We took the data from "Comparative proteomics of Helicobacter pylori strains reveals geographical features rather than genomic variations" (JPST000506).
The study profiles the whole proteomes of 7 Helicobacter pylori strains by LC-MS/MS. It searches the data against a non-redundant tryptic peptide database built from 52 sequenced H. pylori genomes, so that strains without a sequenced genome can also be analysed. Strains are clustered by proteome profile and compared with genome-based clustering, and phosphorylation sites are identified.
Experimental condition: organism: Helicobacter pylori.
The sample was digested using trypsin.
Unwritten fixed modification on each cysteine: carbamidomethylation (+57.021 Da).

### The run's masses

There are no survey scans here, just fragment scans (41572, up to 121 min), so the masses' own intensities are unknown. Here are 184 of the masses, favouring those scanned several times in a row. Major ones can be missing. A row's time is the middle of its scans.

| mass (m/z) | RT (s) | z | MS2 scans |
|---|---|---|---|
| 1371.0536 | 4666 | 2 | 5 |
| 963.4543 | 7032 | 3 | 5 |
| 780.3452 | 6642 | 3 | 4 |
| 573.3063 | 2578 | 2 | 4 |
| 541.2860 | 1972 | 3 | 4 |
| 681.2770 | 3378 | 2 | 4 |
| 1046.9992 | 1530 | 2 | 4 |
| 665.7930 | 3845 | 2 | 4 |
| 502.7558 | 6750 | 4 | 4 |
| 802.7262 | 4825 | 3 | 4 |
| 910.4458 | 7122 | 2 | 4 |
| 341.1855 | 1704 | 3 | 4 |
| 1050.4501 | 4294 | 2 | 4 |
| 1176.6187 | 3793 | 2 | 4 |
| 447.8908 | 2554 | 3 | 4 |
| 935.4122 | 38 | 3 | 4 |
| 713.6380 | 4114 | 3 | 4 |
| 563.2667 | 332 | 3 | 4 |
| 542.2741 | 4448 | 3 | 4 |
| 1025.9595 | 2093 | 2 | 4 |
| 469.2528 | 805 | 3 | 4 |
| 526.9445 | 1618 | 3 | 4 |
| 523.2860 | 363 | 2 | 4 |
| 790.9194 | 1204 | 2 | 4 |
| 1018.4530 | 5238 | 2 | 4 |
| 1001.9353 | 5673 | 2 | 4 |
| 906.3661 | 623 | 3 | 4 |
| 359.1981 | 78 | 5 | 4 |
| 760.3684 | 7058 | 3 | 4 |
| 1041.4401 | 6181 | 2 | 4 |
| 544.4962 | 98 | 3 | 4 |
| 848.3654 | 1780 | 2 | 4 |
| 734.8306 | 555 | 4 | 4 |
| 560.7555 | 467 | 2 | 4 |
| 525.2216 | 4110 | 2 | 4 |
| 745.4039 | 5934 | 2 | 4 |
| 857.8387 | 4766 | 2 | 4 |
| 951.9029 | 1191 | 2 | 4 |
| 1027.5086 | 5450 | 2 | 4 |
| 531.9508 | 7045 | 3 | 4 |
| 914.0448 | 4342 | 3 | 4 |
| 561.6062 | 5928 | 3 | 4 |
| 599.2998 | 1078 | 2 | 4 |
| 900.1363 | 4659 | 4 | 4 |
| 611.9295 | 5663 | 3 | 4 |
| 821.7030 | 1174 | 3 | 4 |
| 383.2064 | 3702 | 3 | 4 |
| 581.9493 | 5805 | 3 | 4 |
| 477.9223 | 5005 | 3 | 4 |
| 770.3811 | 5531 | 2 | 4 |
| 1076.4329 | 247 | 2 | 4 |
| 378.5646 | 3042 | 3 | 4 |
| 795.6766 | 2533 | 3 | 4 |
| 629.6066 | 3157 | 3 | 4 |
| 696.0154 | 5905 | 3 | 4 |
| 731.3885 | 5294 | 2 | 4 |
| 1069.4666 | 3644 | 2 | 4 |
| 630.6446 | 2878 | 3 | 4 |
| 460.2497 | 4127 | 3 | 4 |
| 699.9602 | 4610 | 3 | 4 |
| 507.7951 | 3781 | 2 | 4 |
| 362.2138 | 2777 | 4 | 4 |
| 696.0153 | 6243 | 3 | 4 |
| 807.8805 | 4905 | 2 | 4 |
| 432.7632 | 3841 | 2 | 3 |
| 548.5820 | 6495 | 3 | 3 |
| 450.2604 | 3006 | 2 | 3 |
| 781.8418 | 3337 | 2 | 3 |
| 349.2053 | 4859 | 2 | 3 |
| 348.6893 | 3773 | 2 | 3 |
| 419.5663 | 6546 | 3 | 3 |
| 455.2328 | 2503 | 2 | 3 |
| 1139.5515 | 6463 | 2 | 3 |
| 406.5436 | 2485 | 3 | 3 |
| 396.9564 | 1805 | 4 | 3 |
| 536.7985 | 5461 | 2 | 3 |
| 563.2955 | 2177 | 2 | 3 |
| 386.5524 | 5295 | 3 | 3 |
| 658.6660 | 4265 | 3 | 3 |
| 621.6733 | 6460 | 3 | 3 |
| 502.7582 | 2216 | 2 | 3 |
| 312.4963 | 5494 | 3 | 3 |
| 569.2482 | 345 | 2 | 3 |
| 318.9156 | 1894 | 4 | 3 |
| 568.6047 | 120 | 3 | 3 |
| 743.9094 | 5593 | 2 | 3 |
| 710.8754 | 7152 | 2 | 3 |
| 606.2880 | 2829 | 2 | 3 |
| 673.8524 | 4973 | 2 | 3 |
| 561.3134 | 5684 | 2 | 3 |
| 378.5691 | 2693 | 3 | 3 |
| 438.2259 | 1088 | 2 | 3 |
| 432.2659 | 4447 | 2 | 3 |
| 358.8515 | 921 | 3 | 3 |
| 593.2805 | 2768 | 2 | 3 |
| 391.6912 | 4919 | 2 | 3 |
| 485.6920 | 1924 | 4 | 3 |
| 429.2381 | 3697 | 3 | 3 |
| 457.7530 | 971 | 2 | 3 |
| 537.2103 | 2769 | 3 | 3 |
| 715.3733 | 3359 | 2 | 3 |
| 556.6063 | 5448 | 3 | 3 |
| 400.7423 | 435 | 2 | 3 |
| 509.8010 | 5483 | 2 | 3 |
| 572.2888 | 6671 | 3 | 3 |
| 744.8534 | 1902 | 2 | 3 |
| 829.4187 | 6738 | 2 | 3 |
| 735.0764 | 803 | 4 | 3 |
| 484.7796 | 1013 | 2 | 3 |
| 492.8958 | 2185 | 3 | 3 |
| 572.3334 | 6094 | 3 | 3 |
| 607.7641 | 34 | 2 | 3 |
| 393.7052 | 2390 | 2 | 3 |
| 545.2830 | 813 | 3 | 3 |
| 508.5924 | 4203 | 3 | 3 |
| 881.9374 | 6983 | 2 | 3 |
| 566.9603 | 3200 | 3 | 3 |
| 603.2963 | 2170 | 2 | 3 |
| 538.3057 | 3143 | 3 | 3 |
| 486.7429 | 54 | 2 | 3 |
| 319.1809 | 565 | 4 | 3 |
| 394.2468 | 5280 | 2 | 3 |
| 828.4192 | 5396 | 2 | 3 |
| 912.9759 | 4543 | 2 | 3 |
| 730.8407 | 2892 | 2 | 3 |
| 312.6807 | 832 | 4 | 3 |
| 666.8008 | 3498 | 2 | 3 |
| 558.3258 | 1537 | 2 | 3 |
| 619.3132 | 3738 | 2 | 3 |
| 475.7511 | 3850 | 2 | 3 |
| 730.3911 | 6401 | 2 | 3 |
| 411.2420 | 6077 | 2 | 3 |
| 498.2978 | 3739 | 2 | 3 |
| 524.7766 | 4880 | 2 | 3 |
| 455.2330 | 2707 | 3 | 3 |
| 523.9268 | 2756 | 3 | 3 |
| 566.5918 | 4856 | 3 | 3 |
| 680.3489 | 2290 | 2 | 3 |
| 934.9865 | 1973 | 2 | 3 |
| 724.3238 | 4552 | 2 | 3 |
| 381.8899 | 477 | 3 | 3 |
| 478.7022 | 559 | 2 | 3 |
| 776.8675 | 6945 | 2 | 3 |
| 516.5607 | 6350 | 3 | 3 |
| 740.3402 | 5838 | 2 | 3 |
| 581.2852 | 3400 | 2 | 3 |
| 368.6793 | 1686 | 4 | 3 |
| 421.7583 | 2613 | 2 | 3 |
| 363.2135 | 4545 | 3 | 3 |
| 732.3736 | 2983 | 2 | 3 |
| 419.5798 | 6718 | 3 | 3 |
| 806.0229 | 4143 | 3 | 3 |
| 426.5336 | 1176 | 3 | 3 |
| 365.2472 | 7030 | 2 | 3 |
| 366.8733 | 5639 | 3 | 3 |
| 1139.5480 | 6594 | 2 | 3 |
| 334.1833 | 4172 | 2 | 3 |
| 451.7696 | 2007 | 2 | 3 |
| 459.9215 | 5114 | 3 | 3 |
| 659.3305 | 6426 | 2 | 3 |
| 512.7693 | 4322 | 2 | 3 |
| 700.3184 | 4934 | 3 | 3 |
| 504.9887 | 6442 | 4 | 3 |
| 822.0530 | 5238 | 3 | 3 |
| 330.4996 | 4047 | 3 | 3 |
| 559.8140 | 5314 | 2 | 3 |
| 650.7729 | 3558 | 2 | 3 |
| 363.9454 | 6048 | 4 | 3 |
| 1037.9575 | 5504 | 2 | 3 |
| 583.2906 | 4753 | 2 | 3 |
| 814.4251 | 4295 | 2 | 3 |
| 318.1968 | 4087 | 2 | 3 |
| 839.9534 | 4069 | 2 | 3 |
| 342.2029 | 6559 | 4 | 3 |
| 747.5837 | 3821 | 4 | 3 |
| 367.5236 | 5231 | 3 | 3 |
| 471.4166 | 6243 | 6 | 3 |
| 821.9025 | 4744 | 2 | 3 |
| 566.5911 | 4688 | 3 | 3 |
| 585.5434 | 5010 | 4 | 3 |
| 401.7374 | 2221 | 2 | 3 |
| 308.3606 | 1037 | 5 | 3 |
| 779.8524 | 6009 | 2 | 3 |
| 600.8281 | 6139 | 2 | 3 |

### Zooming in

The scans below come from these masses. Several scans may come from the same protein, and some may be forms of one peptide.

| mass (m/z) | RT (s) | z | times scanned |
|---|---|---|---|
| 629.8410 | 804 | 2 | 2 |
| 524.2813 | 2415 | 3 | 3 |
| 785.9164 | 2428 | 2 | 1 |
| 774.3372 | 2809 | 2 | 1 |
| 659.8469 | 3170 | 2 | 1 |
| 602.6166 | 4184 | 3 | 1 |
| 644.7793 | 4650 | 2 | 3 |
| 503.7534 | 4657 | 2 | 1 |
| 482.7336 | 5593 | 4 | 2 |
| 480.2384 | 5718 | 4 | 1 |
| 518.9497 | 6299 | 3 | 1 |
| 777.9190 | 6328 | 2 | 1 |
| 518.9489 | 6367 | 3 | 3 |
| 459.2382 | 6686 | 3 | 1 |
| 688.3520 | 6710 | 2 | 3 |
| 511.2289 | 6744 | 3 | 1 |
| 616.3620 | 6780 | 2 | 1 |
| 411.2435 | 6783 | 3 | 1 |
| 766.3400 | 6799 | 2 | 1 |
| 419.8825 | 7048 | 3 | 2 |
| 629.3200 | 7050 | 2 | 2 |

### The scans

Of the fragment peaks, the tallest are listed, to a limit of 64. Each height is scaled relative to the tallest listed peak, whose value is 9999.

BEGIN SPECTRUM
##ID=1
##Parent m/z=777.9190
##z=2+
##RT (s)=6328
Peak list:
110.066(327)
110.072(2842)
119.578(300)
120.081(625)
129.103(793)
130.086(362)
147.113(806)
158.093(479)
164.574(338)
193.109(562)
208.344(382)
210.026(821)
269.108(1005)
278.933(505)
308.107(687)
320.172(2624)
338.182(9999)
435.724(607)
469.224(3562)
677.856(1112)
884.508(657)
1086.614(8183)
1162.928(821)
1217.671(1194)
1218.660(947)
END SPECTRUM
Fragment assignments:
m/z 147.113: y1 +K
m/z 1086.614: y11
m/z 1217.671: y12 +M
m/z 677.856: y13++ +H
m/z 338.182: b3 +SIH
m/z 469.224: b4 +M
m/z 129.103: y1-H2O
m/z 130.086: y1-NH3
m/z 320.172: b3-H2O
m/z 269.108: HM internal
m/z 110.072: immonium H
Possible sequences:
  SIHMPLQSGSSAVLK (prob. 0.90)
Source protein: tRNA-2-methylthio-N(6)-dimethylallyladenosine synthase (miaB, P56131)

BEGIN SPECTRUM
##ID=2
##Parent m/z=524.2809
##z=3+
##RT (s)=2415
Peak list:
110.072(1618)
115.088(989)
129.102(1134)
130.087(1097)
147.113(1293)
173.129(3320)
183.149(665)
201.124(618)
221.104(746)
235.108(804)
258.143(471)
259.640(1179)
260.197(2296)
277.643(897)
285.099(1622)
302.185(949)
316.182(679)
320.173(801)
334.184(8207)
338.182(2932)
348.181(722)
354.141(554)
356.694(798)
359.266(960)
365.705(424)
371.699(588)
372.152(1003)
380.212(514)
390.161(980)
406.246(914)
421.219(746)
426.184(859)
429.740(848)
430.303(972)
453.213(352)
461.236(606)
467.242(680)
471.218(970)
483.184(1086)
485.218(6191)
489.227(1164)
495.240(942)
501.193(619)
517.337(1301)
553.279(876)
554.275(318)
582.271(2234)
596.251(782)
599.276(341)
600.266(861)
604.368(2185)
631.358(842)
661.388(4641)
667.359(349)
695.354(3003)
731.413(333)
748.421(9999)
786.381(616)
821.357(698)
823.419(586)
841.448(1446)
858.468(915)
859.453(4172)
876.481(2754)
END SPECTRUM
Compared with scan 1, this peptide measures about 16.00 Da heavier. The peaks in common include scan 1's b3 and y1. Shifted by that mass: that scan's b4 to 485.218.
Fragment assignments:
m/z 147.113: y1 +K
m/z 260.197: y2 +L
m/z 359.266: y3 +V
m/z 430.303: y4 +A
m/z 517.337: y5 +S
m/z 604.368: y6 +S
m/z 661.388: y7 +G
m/z 748.421: y8 +S
m/z 876.481: y9 +Q
m/z 201.124: b2 +SI
m/z 338.182: b3 +H
m/z 485.218: b4 +M[+15.9949]
m/z 582.271: b5 +P
m/z 695.354: b6 +L
m/z 348.181: b6++
m/z 823.419: b7 +Q
m/z 129.102: y1-H2O
m/z 130.087: y1-NH3
m/z 365.705: y8-H2O++
m/z 858.468: y9-H2O
m/z 859.453: y9-NH3
m/z 429.740: y9-H2O++
m/z 320.173: b3-H2O
m/z 421.219: b4-CH4SO
m/z 631.358: b6-CH4SO
m/z 173.129: a2
m/z 554.275: a5
m/z 667.359: a6
m/z 285.099: HM[+15.9949] internal
m/z 495.240: IHM[+15.9949]P internal
m/z 110.072: immonium H
Possible sequences:
  SIHM[+15.9949]PLQSGSSAVLK (prob. 0.99)
Source protein: tRNA-2-methylthio-N(6)-dimethylallyladenosine synthase (miaB, P56131)

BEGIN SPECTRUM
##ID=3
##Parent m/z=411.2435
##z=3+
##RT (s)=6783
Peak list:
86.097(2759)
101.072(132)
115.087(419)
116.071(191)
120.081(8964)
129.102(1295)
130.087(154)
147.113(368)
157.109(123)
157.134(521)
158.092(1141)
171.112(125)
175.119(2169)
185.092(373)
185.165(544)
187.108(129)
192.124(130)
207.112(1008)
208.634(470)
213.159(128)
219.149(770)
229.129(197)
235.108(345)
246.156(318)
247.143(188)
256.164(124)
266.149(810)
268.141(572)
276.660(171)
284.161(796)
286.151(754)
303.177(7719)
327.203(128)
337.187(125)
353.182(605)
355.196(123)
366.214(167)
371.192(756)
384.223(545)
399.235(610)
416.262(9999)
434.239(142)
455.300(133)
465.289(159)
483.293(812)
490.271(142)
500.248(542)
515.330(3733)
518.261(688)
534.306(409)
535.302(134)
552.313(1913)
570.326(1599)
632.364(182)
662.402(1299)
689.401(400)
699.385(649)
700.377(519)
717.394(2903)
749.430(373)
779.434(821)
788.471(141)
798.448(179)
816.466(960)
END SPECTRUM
Fragment assignments:
m/z 175.119: y1 +R
m/z 246.156: y2 +A
m/z 303.177: y3 +G
m/z 416.262: y4 +L
m/z 208.634: y4++
m/z 515.330: y5 +V
m/z 662.402: y6 +F
m/z 749.430: y7 +S
m/z 552.313: y11++
m/z 384.223: b4
m/z 483.293: b5 +V
m/z 570.326: b6 +S
m/z 717.394: b7 +F
m/z 816.466: b8 +V
m/z 157.109: y1-H2O
m/z 158.092: y1-NH3
m/z 229.129: y2-NH3
m/z 286.151: y3-NH3
m/z 399.235: y4-NH3
m/z 366.214: b4-H2O
m/z 276.660: b6-H2O++
m/z 699.385: b7-H2O
m/z 798.448: b8-H2O
m/z 455.300: a5
m/z 689.401: a7
m/z 788.471: a8
m/z 171.112: LG internal
m/z 185.092: PS internal
m/z 185.165: VL-CO internal
m/z 187.108: SV internal
m/z 207.112: SF-CO internal
m/z 213.159: VL internal
m/z 219.149: FV-CO internal
m/z 235.108: SF internal
m/z 247.143: FV internal
m/z 266.149: PSV-H2O internal
m/z 284.161: PSV internal
m/z 355.196: APSV internal
m/z 371.192: PSVS internal
m/z 518.261: PSVSF internal
m/z 86.097: immonium L/I
m/z 120.081: immonium F
Possible sequences:
  KAPSVSFVLGAR (prob. 0.99)
Source protein: tRNA-2-methylthio-N(6)-dimethylallyladenosine synthase (miaB, P56131)

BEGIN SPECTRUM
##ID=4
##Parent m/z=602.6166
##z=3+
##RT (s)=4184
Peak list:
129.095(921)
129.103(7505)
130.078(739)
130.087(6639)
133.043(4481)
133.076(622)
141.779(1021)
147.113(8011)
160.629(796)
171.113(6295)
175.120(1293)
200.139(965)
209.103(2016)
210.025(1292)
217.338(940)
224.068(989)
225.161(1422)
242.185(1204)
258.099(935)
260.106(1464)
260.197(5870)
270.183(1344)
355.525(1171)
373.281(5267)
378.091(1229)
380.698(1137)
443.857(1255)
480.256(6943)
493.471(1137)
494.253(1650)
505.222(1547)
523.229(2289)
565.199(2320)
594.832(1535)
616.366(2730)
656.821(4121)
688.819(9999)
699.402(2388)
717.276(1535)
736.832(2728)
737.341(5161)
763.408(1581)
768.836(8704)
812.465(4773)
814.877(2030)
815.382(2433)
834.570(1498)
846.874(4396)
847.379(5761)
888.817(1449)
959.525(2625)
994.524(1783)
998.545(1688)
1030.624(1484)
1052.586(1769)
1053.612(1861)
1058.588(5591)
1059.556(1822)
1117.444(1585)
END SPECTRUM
Fragment assignments:
m/z 147.113: y1 +K
m/z 260.197: y2 +L
m/z 373.281: y3 +I
m/z 616.366: y6 +GAD
m/z 763.408: y7 +M[+15.9949]
m/z 494.253: y9++ +SH
m/z 688.819: y13++
m/z 768.836: y14++ +C
m/z 846.874: y16++ +GV
m/z 171.113: b2 +IG
m/z 270.183: b3 +V
m/z 717.276: b14++
m/z 129.103: y1-H2O
m/z 130.087: y1-NH3
m/z 699.402: y7-CH4SO
m/z 656.821: y13-CH4SO++
m/z 736.832: y14-CH4SO++
m/z 814.877: y16-CH4SO++
m/z 242.185: a3
m/z 378.091: CGC internal
m/z 133.043: immonium C(cam)
m/z 815.382: y16-CH4SO++ isotope
m/z 847.379: y16++ isotope
Possible sequences:
  IGVCGCTASHM[+15.9949]GADILK (prob. 0.99)
Source protein: tRNA-2-methylthio-N(6)-dimethylallyladenosine synthase (miaB, P56131)

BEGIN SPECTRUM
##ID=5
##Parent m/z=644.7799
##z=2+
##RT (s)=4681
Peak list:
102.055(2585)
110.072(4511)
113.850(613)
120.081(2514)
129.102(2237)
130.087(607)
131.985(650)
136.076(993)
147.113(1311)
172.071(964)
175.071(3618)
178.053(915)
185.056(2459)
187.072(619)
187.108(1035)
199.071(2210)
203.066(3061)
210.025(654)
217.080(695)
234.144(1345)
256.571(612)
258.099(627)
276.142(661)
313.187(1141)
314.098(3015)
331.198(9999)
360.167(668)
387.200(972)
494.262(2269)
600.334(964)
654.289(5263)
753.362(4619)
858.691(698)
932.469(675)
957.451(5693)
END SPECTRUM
Fragment assignments:
m/z 147.113: y1 +K
m/z 234.144: y2 +S
m/z 331.198: y3 +P
m/z 494.262: y4 +Y
m/z 654.289: y5 +C
m/z 753.362: y6 +V
m/z 957.451: y8 +GF
m/z 203.066: b2 +DS
m/z 129.102: y1-H2O
m/z 130.087: y1-NH3
m/z 313.187: y3-H2O
m/z 185.056: b2-H2O
m/z 314.098: b3-H2O
m/z 175.071: a2
m/z 187.072: EG internal
m/z 102.055: immonium E
m/z 120.081: immonium F
m/z 136.076: immonium Y
Possible sequences:
  DSEGFVCYPSK (prob. 0.99)
Source protein: UDP-N-acetylmuramoylalanine--D-glutamate ligase (murD, A0AAE7AQX8)

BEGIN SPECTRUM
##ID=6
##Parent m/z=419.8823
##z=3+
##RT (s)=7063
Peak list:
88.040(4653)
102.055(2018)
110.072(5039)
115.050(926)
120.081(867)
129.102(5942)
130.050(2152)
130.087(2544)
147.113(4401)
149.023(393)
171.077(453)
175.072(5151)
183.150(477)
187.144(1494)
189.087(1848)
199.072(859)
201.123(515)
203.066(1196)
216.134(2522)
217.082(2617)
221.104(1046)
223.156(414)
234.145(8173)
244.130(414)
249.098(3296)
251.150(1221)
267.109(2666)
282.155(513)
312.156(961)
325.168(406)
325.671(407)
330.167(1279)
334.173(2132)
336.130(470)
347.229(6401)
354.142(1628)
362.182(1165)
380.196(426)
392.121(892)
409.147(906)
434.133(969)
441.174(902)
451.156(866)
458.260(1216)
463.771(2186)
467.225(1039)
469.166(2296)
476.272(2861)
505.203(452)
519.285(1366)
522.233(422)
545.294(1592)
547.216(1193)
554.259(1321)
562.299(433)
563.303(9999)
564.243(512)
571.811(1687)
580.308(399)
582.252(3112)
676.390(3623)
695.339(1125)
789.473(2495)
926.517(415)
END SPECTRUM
Fragment assignments:
m/z 147.113: y1 +K
m/z 234.145: y2 +S
m/z 347.229: y3 +L
m/z 476.272: y4 +E
m/z 563.303: y5 +S
m/z 282.155: y5++
m/z 676.390: y6 +L
m/z 789.473: y7 +L
m/z 463.771: y8++ +H
m/z 571.811: y10++ +SE
m/z 203.066: b2 +DS
m/z 469.166: b4 +EH
m/z 582.252: b5 +L
m/z 695.339: b6 +L
m/z 129.102: y1-H2O
m/z 130.087: y1-NH3
m/z 216.134: y2-H2O
m/z 458.260: y4-H2O
m/z 545.294: y5-H2O
m/z 519.285: y9-H2O++
m/z 451.156: b4-H2O
m/z 564.243: b5-H2O
m/z 88.040: a1
m/z 175.072: a2
m/z 441.174: a4
m/z 554.259: a5
m/z 189.087: SE-CO internal
m/z 199.072: SE-H2O internal
m/z 201.123: LS internal
m/z 217.082: SE internal
m/z 223.156: HL-CO internal
m/z 249.098: EH-H2O internal
m/z 251.150: HL internal
m/z 267.109: EH internal
m/z 312.156: LSE-H2O internal
m/z 330.167: LSE internal
m/z 336.130: SEH-H2O internal
m/z 354.142: SEH internal
m/z 362.182: EHL-H2O internal
m/z 380.196: EHL internal
m/z 467.225: SEHL internal
m/z 102.055: immonium E
m/z 110.072: immonium H
Possible sequences:
  DSEHLLSELSK (prob. 0.99)
Source protein: tRNA-2-methylthio-N(6)-dimethylallyladenosine synthase (miaB, P56131)

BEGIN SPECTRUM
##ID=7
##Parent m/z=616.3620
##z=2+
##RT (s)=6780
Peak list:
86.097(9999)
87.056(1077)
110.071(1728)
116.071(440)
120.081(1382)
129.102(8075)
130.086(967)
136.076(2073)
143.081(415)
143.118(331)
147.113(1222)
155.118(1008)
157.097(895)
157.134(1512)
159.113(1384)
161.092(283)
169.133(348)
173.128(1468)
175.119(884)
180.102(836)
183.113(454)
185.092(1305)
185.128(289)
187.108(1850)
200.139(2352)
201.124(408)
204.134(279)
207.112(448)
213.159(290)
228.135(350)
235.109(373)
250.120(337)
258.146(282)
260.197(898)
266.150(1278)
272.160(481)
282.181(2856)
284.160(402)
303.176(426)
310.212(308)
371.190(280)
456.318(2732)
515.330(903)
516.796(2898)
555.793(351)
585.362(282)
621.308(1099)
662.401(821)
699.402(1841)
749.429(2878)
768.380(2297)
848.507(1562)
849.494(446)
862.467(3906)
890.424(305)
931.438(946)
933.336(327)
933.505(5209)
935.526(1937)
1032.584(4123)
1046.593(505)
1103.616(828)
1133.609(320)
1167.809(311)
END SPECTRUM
The same neutral mass as scan 3, in a different charge state and at about the same time. Shared peaks include that scan's y1, y3, y5, y6 and y7.
Fragment assignments:
m/z 175.119: y1 +R
m/z 303.176: y3 +GA
m/z 515.330: y5 +VL
m/z 662.401: y6 +F
m/z 749.429: y7 +S
m/z 848.507: y8 +V
m/z 935.526: y9 +S
m/z 1032.584: y10 +P
m/z 516.796: y10++
m/z 1103.616: y11 +A
m/z 200.139: b2 +KA
m/z 183.113: b2-NH3
m/z 266.150: PSV-H2O internal
m/z 284.160: PSV internal
m/z 371.190: PSVS internal
m/z 86.097: immonium L/I
m/z 120.081: immonium F
Possible sequences:
  KAPSVSFVLGAR (prob. 0.99)
Source protein: tRNA-2-methylthio-N(6)-dimethylallyladenosine synthase (miaB, P56131)

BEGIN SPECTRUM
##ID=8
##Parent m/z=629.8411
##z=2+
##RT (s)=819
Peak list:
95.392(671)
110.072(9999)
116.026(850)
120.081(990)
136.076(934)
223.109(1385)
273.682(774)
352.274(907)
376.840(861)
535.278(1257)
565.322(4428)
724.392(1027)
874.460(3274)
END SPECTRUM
Fragment assignments:
m/z 535.278: y5
m/z 874.460: y8 +PLE
m/z 565.322: y10++ +RV
m/z 724.392: b6
Possible sequences:
  ERVPLEVSSSR (prob. 0.90)
Source protein: tRNA-2-methylthio-N(6)-dimethylallyladenosine synthase (miaB, P56131)

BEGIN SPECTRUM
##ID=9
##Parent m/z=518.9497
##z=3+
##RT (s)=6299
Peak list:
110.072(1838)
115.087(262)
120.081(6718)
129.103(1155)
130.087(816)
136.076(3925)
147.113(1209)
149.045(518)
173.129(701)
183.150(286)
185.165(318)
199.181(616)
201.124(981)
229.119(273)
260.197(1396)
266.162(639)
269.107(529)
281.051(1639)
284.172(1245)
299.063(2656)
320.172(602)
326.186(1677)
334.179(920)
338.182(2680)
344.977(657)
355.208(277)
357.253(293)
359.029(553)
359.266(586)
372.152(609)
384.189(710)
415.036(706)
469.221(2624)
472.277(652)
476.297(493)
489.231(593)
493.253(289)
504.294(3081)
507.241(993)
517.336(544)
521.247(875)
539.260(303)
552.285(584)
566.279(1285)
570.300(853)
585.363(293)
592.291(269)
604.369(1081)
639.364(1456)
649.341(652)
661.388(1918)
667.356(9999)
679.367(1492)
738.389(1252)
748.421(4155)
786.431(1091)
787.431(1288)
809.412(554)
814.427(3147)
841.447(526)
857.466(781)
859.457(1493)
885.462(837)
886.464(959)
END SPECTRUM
Same neutral mass as scan 1, at another charge and at about the same time. Shared peaks include that scan's b3, b4 and y1.
Fragment assignments:
m/z 147.113: y1 +K
m/z 260.197: y2 +L
m/z 359.266: y3 +V
m/z 517.336: y5 +SA
m/z 604.369: y6 +S
m/z 661.388: y7 +G
m/z 748.421: y8 +S
m/z 201.124: b2 +SI
m/z 338.182: b3 +H
m/z 469.221: b4 +M
m/z 566.279: b5 +P
m/z 679.367: b6 +L
m/z 129.103: y1-H2O
m/z 130.087: y1-NH3
m/z 859.457: y9-NH3
m/z 320.172: b3-H2O
m/z 173.129: a2
m/z 110.072: immonium H
Possible sequences:
  SIHMPLQSGSSAVLK (prob. 0.99)
Source protein: tRNA-2-methylthio-N(6)-dimethylallyladenosine synthase (miaB, P56131)
Another precursor seems to contribute: RSIFYFAPTNAHK/3 at m/z 517.94, with y2 284.172, y3 355.208, b4 504.294, y5 570.300, b5 667.356, y7 738.389, b6 814.427, b7 885.462

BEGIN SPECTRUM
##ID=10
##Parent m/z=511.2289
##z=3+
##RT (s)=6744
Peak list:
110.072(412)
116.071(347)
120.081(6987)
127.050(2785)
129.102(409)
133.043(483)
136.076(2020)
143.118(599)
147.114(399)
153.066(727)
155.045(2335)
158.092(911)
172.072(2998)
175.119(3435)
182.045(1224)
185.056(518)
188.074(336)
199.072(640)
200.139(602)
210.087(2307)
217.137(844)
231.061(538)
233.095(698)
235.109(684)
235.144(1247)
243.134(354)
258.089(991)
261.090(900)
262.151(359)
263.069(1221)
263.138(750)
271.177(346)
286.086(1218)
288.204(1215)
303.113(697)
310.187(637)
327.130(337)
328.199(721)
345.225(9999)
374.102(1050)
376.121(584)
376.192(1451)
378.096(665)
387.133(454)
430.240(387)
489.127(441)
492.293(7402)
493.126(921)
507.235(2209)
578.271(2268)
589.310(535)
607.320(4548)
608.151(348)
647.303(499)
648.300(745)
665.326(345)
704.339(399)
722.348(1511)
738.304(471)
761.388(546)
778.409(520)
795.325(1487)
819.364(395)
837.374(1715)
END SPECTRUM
Fragment assignments:
m/z 175.119: y1 +R
m/z 262.151: y2 +S
m/z 376.192: y3 +N
m/z 507.235: y4 +M
m/z 578.271: y5 +A
m/z 738.304: y6 +C
m/z 795.325: y7 +G
m/z 263.138: b2 +VY
m/z 158.092: y1-NH3
m/z 235.144: a2
m/z 133.043: immonium C(cam)
m/z 136.076: immonium Y
Possible sequences:
  VYIETMGCAMNSR (prob. 0.99)
Source protein: tRNA-2-methylthio-N(6)-dimethylallyladenosine synthase (miaB, P56131)
Another precursor seems to contribute: GNMEDM[+15.9949]DDDFGLR/3 at m/z 510.87, with b2 172.072, y2 288.204, b3 303.113, y3 345.225, y4 492.293, y5 607.320, y6 722.348, y7 837.374

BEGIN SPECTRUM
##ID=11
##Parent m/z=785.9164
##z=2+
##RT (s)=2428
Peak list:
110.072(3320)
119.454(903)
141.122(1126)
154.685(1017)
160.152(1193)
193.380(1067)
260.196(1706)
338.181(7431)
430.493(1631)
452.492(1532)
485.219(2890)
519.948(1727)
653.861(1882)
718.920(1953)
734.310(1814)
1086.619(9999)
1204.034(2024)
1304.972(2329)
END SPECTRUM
Same neutral mass as scan 2, at another charge and at about the same time. Shared peaks include scan 2's b3, b4 and y2.
Fragment assignments:
m/z 260.196: y2 +LK
m/z 1086.619: y11
m/z 338.181: b3 +SIH
m/z 485.219: b4 +M[+15.9949]
m/z 110.072: immonium H
Possible sequences:
  SIHM[+15.9949]PLQSGSSAVLK (prob. 0.60)
Source protein: tRNA-2-methylthio-N(6)-dimethylallyladenosine synthase (miaB, P56131), if the peptide is right

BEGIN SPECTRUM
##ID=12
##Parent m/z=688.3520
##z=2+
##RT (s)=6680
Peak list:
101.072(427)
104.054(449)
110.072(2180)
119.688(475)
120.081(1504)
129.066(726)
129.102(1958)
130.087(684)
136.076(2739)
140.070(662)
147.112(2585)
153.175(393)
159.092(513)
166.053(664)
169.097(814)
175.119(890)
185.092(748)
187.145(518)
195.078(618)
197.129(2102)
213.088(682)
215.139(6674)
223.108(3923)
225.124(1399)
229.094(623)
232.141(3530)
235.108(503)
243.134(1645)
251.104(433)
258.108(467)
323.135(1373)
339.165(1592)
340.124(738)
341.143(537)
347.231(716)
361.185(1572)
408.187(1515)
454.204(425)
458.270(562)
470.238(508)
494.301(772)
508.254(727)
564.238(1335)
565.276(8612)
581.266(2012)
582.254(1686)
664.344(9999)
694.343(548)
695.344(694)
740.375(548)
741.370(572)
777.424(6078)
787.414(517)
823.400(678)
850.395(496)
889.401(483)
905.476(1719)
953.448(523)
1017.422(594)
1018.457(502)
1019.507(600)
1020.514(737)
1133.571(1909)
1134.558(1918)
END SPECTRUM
Fragment assignments:
m/z 175.119: y1 +R
m/z 232.141: y2 +G
m/z 361.185: y3 +E
m/z 508.254: y4 +F
m/z 565.276: y5 +G
m/z 664.344: y6 +V
m/z 777.424: y7 +I
m/z 905.476: y8 +Q
m/z 1133.571: y10 +NN
m/z 243.134: b2 +EI
m/z 225.124: b2-H2O
m/z 339.165: b3-H2O
m/z 581.266: b5-H2O
m/z 582.254: b5-NH3
m/z 694.343: b6-H2O
m/z 695.344: b6-NH3
m/z 215.139: a2
m/z 229.094: NN internal
m/z 470.238: INNQ internal
m/z 101.072: immonium Q
m/z 120.081: immonium F
Possible sequences:
  EINNQIVGFEGR (prob. 0.99)
Source protein: a variant or close relative of tRNA-2-methylthio-N(6)-dimethylallyladenosine synthase (miaB, P56131)

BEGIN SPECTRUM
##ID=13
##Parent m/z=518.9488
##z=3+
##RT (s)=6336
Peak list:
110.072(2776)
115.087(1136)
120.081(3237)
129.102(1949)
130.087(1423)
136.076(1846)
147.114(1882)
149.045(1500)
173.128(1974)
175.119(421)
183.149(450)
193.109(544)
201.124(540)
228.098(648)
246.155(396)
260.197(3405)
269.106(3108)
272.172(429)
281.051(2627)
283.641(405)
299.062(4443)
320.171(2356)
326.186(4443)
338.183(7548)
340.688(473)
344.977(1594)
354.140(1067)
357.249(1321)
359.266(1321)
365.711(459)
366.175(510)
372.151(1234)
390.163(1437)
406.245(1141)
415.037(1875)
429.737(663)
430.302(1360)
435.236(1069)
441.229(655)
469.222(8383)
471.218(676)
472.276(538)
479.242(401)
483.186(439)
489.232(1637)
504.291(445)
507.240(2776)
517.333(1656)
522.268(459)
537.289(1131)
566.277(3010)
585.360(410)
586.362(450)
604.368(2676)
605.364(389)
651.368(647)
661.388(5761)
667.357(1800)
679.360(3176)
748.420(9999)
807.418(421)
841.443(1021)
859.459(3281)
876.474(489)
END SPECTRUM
The same neutral mass as scan 1, in a different charge state and at about the same time. The peaks in common include that scan's b3, b4 and y1.
Fragment assignments:
m/z 147.114: y1 +K
m/z 260.197: y2 +L
m/z 359.266: y3 +V
m/z 430.302: y4 +A
m/z 517.333: y5 +S
m/z 604.368: y6 +S
m/z 661.388: y7 +G
m/z 748.420: y8 +S
m/z 876.474: y9 +Q
m/z 201.124: b2 +SI
m/z 338.183: b3 +H
m/z 469.222: b4 +M
m/z 566.277: b5 +P
m/z 283.641: b5++
m/z 679.360: b6 +L
m/z 807.418: b7 +Q
m/z 129.102: y1-H2O
m/z 130.087: y1-NH3
m/z 586.362: y6-H2O
m/z 365.711: y8-H2O++
m/z 859.459: y9-NH3
m/z 429.737: y9-H2O++
m/z 320.171: b3-H2O
m/z 173.128: a2
m/z 441.229: a4
m/z 651.368: a6
m/z 269.106: HM internal
m/z 479.242: IHMP internal
m/z 110.072: immonium H
Possible sequences:
  SIHMPLQSGSSAVLK (prob. 0.99)
Source protein: tRNA-2-methylthio-N(6)-dimethylallyladenosine synthase (miaB, P56131)

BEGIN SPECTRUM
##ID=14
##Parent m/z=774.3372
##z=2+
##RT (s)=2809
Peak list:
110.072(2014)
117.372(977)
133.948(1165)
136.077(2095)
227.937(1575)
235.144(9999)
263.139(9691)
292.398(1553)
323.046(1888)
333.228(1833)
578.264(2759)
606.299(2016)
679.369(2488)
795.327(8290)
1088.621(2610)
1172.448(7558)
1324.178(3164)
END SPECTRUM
Relative to scan 10, the neutral mass is about 15.99 Da heavier. Shared peaks include scan 10's b2, y5 and y7.
Fragment assignments:
m/z 578.264: y5
m/z 795.327: y7 +GC
m/z 1172.448: y10 +ETM[+15.9949]
m/z 263.139: b2 +VY
m/z 235.144: a2
m/z 136.077: immonium Y
Possible sequences:
  VYIETM[+15.9949]GCAMNSR (prob. 0.90)
Source protein: tRNA-2-methylthio-N(6)-dimethylallyladenosine synthase (miaB, P56131)

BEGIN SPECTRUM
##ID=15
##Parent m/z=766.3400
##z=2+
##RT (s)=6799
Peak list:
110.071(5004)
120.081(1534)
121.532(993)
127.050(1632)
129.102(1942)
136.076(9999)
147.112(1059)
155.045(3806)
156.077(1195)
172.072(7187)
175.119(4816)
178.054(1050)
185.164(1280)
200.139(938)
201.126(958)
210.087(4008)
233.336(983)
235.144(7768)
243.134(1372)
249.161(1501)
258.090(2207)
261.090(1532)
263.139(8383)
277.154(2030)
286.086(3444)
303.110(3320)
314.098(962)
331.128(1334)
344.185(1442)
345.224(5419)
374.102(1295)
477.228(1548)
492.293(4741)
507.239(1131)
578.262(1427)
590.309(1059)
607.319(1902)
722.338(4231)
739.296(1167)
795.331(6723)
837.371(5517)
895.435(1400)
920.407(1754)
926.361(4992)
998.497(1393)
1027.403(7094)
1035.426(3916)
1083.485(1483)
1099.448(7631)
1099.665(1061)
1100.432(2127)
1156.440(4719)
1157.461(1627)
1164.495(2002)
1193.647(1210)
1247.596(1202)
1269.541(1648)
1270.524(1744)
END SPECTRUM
The same neutral mass as scan 10, at another charge. The peaks in common include that scan's b2, y1, y4, y5 and y7.
Fragment assignments:
m/z 175.119: y1 +R
m/z 507.239: y4 +MNS
m/z 578.262: y5 +A
m/z 795.331: y7 +GC
m/z 926.361: y8 +M
m/z 1027.403: y9 +T
m/z 1156.440: y10 +E
m/z 1269.541: y11 +I
m/z 263.139: b2 +VY
m/z 1270.524: b11
m/z 235.144: a2
m/z 136.076: immonium Y
Possible sequences:
  VYIETMGCAMNSR (prob. 0.99)
Source protein: tRNA-2-methylthio-N(6)-dimethylallyladenosine synthase (miaB, P56131)
Another precursor seems to contribute: GNMEDM[+15.9949]DDDFGLR/2 at m/z 765.80, with b2 172.072, b3 303.110, y3 345.224, y4 492.293, y5 607.319, y7 837.371

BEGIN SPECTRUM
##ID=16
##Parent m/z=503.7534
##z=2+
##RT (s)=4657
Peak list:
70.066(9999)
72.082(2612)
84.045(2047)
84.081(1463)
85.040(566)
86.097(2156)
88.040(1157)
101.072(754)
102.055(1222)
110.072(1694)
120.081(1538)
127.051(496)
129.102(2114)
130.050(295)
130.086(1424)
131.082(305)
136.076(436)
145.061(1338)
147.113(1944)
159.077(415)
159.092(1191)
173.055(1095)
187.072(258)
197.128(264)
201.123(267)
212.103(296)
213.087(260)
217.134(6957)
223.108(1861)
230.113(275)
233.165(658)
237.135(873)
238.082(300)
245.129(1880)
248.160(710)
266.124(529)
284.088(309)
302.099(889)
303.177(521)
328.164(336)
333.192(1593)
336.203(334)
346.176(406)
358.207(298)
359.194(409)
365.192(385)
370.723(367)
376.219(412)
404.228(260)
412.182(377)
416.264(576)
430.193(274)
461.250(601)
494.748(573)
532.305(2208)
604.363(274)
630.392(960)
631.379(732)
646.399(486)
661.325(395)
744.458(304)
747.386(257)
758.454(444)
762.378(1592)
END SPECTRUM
Fragment assignments:
m/z 147.113: y1 +K
m/z 333.192: y2 +W
m/z 404.228: y3 +A
m/z 461.250: y4 +G
m/z 661.325: y6 +EA
m/z 762.378: y7 +T
m/z 245.129: b2 +PF
m/z 346.176: b3 +T
m/z 129.102: y1-H2O
m/z 130.086: y1-NH3
m/z 328.164: b3-H2O
m/z 217.134: a2
m/z 494.748: p-H2O++
m/z 70.066: immonium P
m/z 84.045: immonium E-H2O
m/z 84.081: immonium K-NH3
m/z 102.055: immonium E
m/z 120.081: immonium F
m/z 159.092: immonium W
Possible sequences:
  PFTEAGAWK (prob. 0.99)
Source protein: tRNA-2-methylthio-N(6)-dimethylallyladenosine synthase (miaB, P56131)

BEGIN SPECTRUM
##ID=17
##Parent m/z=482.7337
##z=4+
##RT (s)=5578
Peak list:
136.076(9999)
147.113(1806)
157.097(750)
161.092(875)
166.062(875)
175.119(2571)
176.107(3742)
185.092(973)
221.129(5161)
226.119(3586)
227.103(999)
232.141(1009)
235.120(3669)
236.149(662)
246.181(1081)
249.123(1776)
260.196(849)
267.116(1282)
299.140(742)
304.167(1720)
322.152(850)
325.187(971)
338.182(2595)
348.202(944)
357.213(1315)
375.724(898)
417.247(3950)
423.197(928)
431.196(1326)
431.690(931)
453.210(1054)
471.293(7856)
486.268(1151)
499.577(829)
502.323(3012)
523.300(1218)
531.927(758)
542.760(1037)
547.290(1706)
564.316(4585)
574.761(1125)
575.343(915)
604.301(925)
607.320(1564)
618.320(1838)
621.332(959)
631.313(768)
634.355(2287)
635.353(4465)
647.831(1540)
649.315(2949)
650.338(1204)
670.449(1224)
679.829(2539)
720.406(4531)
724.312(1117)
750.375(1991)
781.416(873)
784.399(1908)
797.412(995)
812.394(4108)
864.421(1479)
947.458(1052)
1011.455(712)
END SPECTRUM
Fragment assignments:
m/z 175.119: y1 +R
m/z 304.167: y2 +E
m/z 417.247: y3 +L
m/z 564.316: y4 +F
m/z 635.353: y5 +A
m/z 750.375: y6 +D
m/z 864.421: y7 +N
m/z 1011.455: y8 +M[+15.9949]
m/z 574.761: y9++ +H
m/z 679.829: y11++ +PL
m/z 249.123: b2 +FT
m/z 547.290: y4-NH3
m/z 618.320: y5-NH3
m/z 947.458: y8-CH4SO
m/z 542.760: y9-CH4SO++
m/z 647.831: y11-CH4SO++
m/z 649.315: b6-H2O
m/z 221.129: a2
m/z 322.152: SPH internal
m/z 348.202: HPL internal
m/z 423.197: TSPH internal
m/z 724.312: PLHM[+15.9949]ND internal
Possible sequences:
  FTSPHPLHM[+15.9949]NDAFLER (prob. 0.99)
Source protein: a variant or close relative of tRNA-2-methylthio-N(6)-dimethylallyladenosine synthase (miaB, P56131)

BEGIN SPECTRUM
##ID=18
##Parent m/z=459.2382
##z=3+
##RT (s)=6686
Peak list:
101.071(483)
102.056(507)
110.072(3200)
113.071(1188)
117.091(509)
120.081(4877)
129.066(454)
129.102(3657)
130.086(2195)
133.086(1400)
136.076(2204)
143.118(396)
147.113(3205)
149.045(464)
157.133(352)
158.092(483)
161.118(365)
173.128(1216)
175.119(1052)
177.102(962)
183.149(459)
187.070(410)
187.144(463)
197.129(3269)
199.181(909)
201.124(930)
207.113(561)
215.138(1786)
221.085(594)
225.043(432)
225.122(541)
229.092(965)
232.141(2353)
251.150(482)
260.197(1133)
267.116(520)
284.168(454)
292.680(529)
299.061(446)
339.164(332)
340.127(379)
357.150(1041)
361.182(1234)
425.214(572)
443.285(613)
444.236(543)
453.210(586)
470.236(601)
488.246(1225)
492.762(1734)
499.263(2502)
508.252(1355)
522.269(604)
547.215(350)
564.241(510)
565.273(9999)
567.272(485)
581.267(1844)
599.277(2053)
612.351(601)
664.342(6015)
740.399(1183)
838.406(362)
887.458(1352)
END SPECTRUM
The same neutral mass as scan 12, at another charge and at about the same time. Shared peaks include that scan's y1, y2, y3, y4, y5 and y6.
Fragment assignments:
m/z 175.119: y1 +R
m/z 232.141: y2 +G
m/z 361.182: y3 +E
m/z 508.252: y4 +F
m/z 565.273: y5 +G
m/z 664.342: y6 +V
m/z 599.277: b5
m/z 158.092: y1-NH3
m/z 444.236: y8-H2O++
m/z 225.122: b2-H2O
m/z 339.164: b3-H2O
m/z 453.210: b4-H2O
m/z 581.267: b5-H2O
m/z 102.056: a1
m/z 215.138: a2
m/z 187.070: EG internal
m/z 229.092: NN internal
m/z 357.150: NNQ internal
m/z 470.236: INNQ internal
m/z 101.071: immonium Q
m/z 120.081: immonium F
Possible sequences:
  EINNQIVGFEGR (prob. 0.99)
Source protein: a variant or close relative of tRNA-2-methylthio-N(6)-dimethylallyladenosine synthase (miaB, P56131)

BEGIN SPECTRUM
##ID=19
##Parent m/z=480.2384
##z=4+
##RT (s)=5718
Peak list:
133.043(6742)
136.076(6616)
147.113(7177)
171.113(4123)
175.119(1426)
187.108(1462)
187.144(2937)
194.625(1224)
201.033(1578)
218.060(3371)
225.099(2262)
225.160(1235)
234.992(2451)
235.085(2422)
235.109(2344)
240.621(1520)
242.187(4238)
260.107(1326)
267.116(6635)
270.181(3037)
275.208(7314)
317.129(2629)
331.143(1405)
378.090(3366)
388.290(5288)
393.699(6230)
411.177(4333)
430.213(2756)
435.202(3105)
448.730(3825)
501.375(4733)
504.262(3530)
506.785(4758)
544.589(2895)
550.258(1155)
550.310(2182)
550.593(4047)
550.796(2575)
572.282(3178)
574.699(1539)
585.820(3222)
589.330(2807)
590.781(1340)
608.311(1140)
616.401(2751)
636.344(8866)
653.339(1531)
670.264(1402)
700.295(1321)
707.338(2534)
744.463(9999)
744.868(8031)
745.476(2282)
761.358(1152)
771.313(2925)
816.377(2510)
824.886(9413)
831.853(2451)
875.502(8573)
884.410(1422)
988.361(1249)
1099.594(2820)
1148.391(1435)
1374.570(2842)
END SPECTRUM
Against scan 4, this peptide measures about 112.10 Da heavier. Recurring here: that scan's b2, b3 and y1. Shifted by that mass, divided by the ion's charge: that scan's y7 to 875.502 (y8 here), y13++ to 744.868 (y14++ here), y14++ to 824.886 (y15++ here).
Fragment assignments:
m/z 147.113: y1 +K
m/z 275.208: y2 +K
m/z 388.290: y3 +L
m/z 501.375: y4 +I
m/z 616.401: y5 +D
m/z 744.463: y7 +GA
m/z 875.502: y8 +M
m/z 506.785: y9++ +H
m/z 1099.594: y10 +S
m/z 585.820: y11++ +A
m/z 636.344: y12++ +T
m/z 744.868: y14++ +GC
m/z 824.886: y15++ +C
m/z 550.258: y15+++
m/z 171.113: b2 +IG
m/z 270.181: b3 +V
m/z 430.213: b4 +C
m/z 816.377: y15-NH3++
m/z 242.187: a3
m/z 218.060: CG internal
m/z 225.099: SH internal
m/z 260.107: VC internal
m/z 317.129: GVC internal
m/z 378.090: CGC internal
m/z 133.043: immonium C(cam)
Possible sequences:
  IGVCGCTASHMGADILKK (prob. 0.99)
Source protein: tRNA-2-methylthio-N(6)-dimethylallyladenosine synthase (miaB, P56131)

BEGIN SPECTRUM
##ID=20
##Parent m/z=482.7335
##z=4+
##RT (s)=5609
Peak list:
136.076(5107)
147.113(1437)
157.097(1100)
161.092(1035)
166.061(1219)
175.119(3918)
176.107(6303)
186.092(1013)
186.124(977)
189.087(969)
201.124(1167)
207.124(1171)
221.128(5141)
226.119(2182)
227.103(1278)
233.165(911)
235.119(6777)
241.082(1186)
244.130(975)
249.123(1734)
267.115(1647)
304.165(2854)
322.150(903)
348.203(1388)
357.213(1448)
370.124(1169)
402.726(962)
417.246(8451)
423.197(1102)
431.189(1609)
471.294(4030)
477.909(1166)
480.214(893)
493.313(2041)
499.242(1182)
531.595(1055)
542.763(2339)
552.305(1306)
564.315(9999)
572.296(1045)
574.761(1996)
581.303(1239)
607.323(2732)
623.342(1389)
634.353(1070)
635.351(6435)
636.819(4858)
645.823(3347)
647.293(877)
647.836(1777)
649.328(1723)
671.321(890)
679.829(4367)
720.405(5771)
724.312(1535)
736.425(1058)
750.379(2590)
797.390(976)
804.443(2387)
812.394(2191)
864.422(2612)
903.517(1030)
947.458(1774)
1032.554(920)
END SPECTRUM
Same precursor as scan 17. Shared peaks include that scan's y2, y3, y4, y5, y6, y7, y9++ and y11++.
Fragment assignments:
m/z 175.119: y1 +R
m/z 304.165: y2 +E
m/z 417.246: y3 +L
m/z 564.315: y4 +F
m/z 635.351: y5 +A
m/z 750.379: y6 +D
m/z 864.422: y7 +N
m/z 574.761: y9++ +HM[+15.9949]
m/z 679.829: y11++ +PL
m/z 499.242: y12+++ +H
m/z 531.595: y13+++ +P
m/z 249.123: b2 +FT
m/z 647.293: b11++
m/z 947.458: y8-CH4SO
m/z 542.763: y9-CH4SO++
m/z 647.836: y11-CH4SO++
m/z 671.321: y11-NH3++
m/z 221.128: a2
m/z 322.150: SPH internal
m/z 348.203: HPL internal
m/z 423.197: TSPH internal
m/z 724.312: PLHM[+15.9949]ND internal
Possible sequences:
  FTSPHPLHM[+15.9949]NDAFLER (prob. 0.99)
Source protein: a variant or close relative of tRNA-2-methylthio-N(6)-dimethylallyladenosine synthase (miaB, P56131)

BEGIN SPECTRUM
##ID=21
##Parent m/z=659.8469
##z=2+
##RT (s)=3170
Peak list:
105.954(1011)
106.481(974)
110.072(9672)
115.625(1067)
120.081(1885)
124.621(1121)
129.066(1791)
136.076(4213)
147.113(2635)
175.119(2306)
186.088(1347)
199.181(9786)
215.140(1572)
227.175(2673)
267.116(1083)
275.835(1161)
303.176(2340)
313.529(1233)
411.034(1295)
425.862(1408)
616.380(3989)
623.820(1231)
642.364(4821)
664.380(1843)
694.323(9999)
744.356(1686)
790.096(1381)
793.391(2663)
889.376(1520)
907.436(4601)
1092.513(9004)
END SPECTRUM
Fragment assignments:
m/z 175.119: y1 +R
m/z 303.176: y3 +GA
m/z 694.323: y6 +NNY
m/z 793.391: y7 +V
m/z 907.436: y8 +N
m/z 1092.513: y10 +GQ
m/z 227.175: b2 +LL
m/z 199.181: a2
m/z 129.066: GA internal
m/z 186.088: GQ internal
m/z 136.076: immonium Y
Possible sequences:
  LLGQNVNNYGAR (prob. 0.99)
Source protein: tRNA-2-methylthio-N(6)-dimethylallyladenosine synthase (miaB, P56131)

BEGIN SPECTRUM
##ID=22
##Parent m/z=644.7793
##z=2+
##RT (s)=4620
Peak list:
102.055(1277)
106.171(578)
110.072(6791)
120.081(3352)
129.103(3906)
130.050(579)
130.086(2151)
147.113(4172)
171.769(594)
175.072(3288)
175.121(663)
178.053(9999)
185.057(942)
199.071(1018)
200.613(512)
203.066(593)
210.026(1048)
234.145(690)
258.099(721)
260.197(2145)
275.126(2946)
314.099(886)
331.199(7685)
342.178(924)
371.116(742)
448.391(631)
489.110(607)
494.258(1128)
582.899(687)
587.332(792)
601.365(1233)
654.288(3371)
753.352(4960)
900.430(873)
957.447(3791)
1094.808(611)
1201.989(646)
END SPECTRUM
Same precursor as scan 5. Recurring here: that scan's b2, y1, y2, y3, y4, y5, y6 and y8.
Fragment assignments:
m/z 147.113: y1 +K
m/z 234.145: y2 +S
m/z 331.199: y3 +P
m/z 494.258: y4 +Y
m/z 654.288: y5 +C
m/z 753.352: y6 +V
m/z 900.430: y7 +F
m/z 957.447: y8 +G
m/z 203.066: b2 +DS
m/z 129.103: y1-H2O
m/z 130.086: y1-NH3
m/z 185.057: b2-H2O
m/z 314.099: b3-H2O
m/z 371.116: b4-H2O
m/z 175.072: a2
m/z 102.055: immonium E
m/z 120.081: immonium F
Possible sequences:
  DSEGFVCYPSK (prob. 0.99)
Source protein: UDP-N-acetylmuramoylalanine--D-glutamate ligase (murD, A0AAE7AQX8)

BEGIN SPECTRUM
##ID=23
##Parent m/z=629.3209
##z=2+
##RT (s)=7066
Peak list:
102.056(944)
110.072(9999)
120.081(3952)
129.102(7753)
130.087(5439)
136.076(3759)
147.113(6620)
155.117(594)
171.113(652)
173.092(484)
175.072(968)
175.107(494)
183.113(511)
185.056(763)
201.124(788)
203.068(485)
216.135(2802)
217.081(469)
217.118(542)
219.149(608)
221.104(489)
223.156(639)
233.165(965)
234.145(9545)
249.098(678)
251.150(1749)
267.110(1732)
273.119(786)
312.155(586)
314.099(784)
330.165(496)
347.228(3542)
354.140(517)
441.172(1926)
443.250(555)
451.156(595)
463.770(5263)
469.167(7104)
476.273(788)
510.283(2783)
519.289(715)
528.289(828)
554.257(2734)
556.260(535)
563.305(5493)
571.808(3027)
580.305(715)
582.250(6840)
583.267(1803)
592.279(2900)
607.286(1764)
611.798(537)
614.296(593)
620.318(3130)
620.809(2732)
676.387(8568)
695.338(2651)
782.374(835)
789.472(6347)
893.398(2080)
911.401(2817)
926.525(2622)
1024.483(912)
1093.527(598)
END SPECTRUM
Same neutral mass as scan 6, in a different charge state and at about the same time. The peaks in common include scan 6's y2, y3, y4, y5, y6, y7, y8++ and y10++.
Fragment assignments:
m/z 147.113: y1 +K
m/z 234.145: y2 +S
m/z 347.228: y3 +L
m/z 476.273: y4 +E
m/z 563.305: y5 +S
m/z 676.387: y6 +L
m/z 789.472: y7 +L
m/z 926.525: y8 +H
m/z 463.770: y8++
m/z 528.289: y9++ +E
m/z 571.808: y10++ +S
m/z 203.068: b2 +DS
m/z 469.167: b4 +EH
m/z 582.250: b5 +L
m/z 695.338: b6 +L
m/z 782.374: b7 +S
m/z 911.401: b8 +E
m/z 1024.483: b9 +L
m/z 556.260: b10++ +S
m/z 129.102: y1-H2O
m/z 130.087: y1-NH3
m/z 216.135: y2-H2O
m/z 217.118: y2-NH3
m/z 519.289: y9-H2O++
m/z 185.056: b2-H2O
m/z 314.099: b3-H2O
m/z 451.156: b4-H2O
m/z 893.398: b8-H2O
m/z 1093.527: b10-H2O
m/z 175.072: a2
m/z 441.172: a4
m/z 554.257: a5
m/z 620.318: p-H2O++
m/z 620.809: p-NH3++
m/z 183.113: LS-H2O internal
m/z 201.124: LS internal
m/z 217.081: SE internal
m/z 223.156: HL-CO internal
m/z 249.098: EH-H2O internal
m/z 251.150: HL internal
m/z 267.110: EH internal
m/z 312.155: LSE-H2O internal
m/z 330.165: LSE internal
m/z 354.140: SEH internal
m/z 443.250: LLSE internal
m/z 102.056: immonium E
m/z 110.072: immonium H
Possible sequences:
  DSEHLLSELSK (prob. 0.99)
Source protein: tRNA-2-methylthio-N(6)-dimethylallyladenosine synthase (miaB, P56131)

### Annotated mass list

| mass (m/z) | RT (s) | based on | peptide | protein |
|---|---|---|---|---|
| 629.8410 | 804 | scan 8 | ERVPLEVSSSR | miaB |
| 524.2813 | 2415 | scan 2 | SIHM[+15.9949]PLQSGSSAVLK | miaB |
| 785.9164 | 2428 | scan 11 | SIHM[+15.9949]PLQSGSSAVLK (uncertain) | miaB, if the peptide is right |
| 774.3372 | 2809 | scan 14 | VYIETM[+15.9949]GCAMNSR | miaB |
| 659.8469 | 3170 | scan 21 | LLGQNVNNYGAR | miaB |
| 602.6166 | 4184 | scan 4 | IGVCGCTASHM[+15.9949]GADILK | miaB |
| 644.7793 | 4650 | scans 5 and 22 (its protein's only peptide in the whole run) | DSEGFVCYPSK | murD (rests on one peptide) |
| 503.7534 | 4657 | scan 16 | PFTEAGAWK | miaB |
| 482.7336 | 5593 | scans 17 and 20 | FTSPHPLHM[+15.9949]NDAFLER | a variant or close relative of miaB |
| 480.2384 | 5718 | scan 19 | IGVCGCTASHMGADILKK | miaB |
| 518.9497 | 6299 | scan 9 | SIHMPLQSGSSAVLK | miaB |
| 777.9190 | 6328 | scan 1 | SIHMPLQSGSSAVLK | miaB |
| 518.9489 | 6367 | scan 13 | SIHMPLQSGSSAVLK | miaB |
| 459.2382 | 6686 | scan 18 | EINNQIVGFEGR | a variant or close relative of miaB |
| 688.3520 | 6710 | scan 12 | EINNQIVGFEGR | a variant or close relative of miaB |
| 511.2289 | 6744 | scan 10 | VYIETMGCAMNSR | miaB |
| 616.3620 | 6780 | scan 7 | KAPSVSFVLGAR | miaB |
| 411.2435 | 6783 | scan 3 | KAPSVSFVLGAR | miaB |
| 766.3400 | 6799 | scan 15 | VYIETMGCAMNSR | miaB |
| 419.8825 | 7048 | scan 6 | DSEHLLSELSK | miaB |
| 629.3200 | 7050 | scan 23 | DSEHLLSELSK | miaB |

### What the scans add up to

- Scans 1, 2, 3, 4, 6, 7, 8, 9, 10, 12, 13, 14, 15, 16, 17, 18, 19, 20, 21 and 23: 11 peptides of tRNA-2-methylthio-N(6)-dimethylallyladenosine synthase (miaB, P56131) or of its close relatives. Scan 11 may belong here too.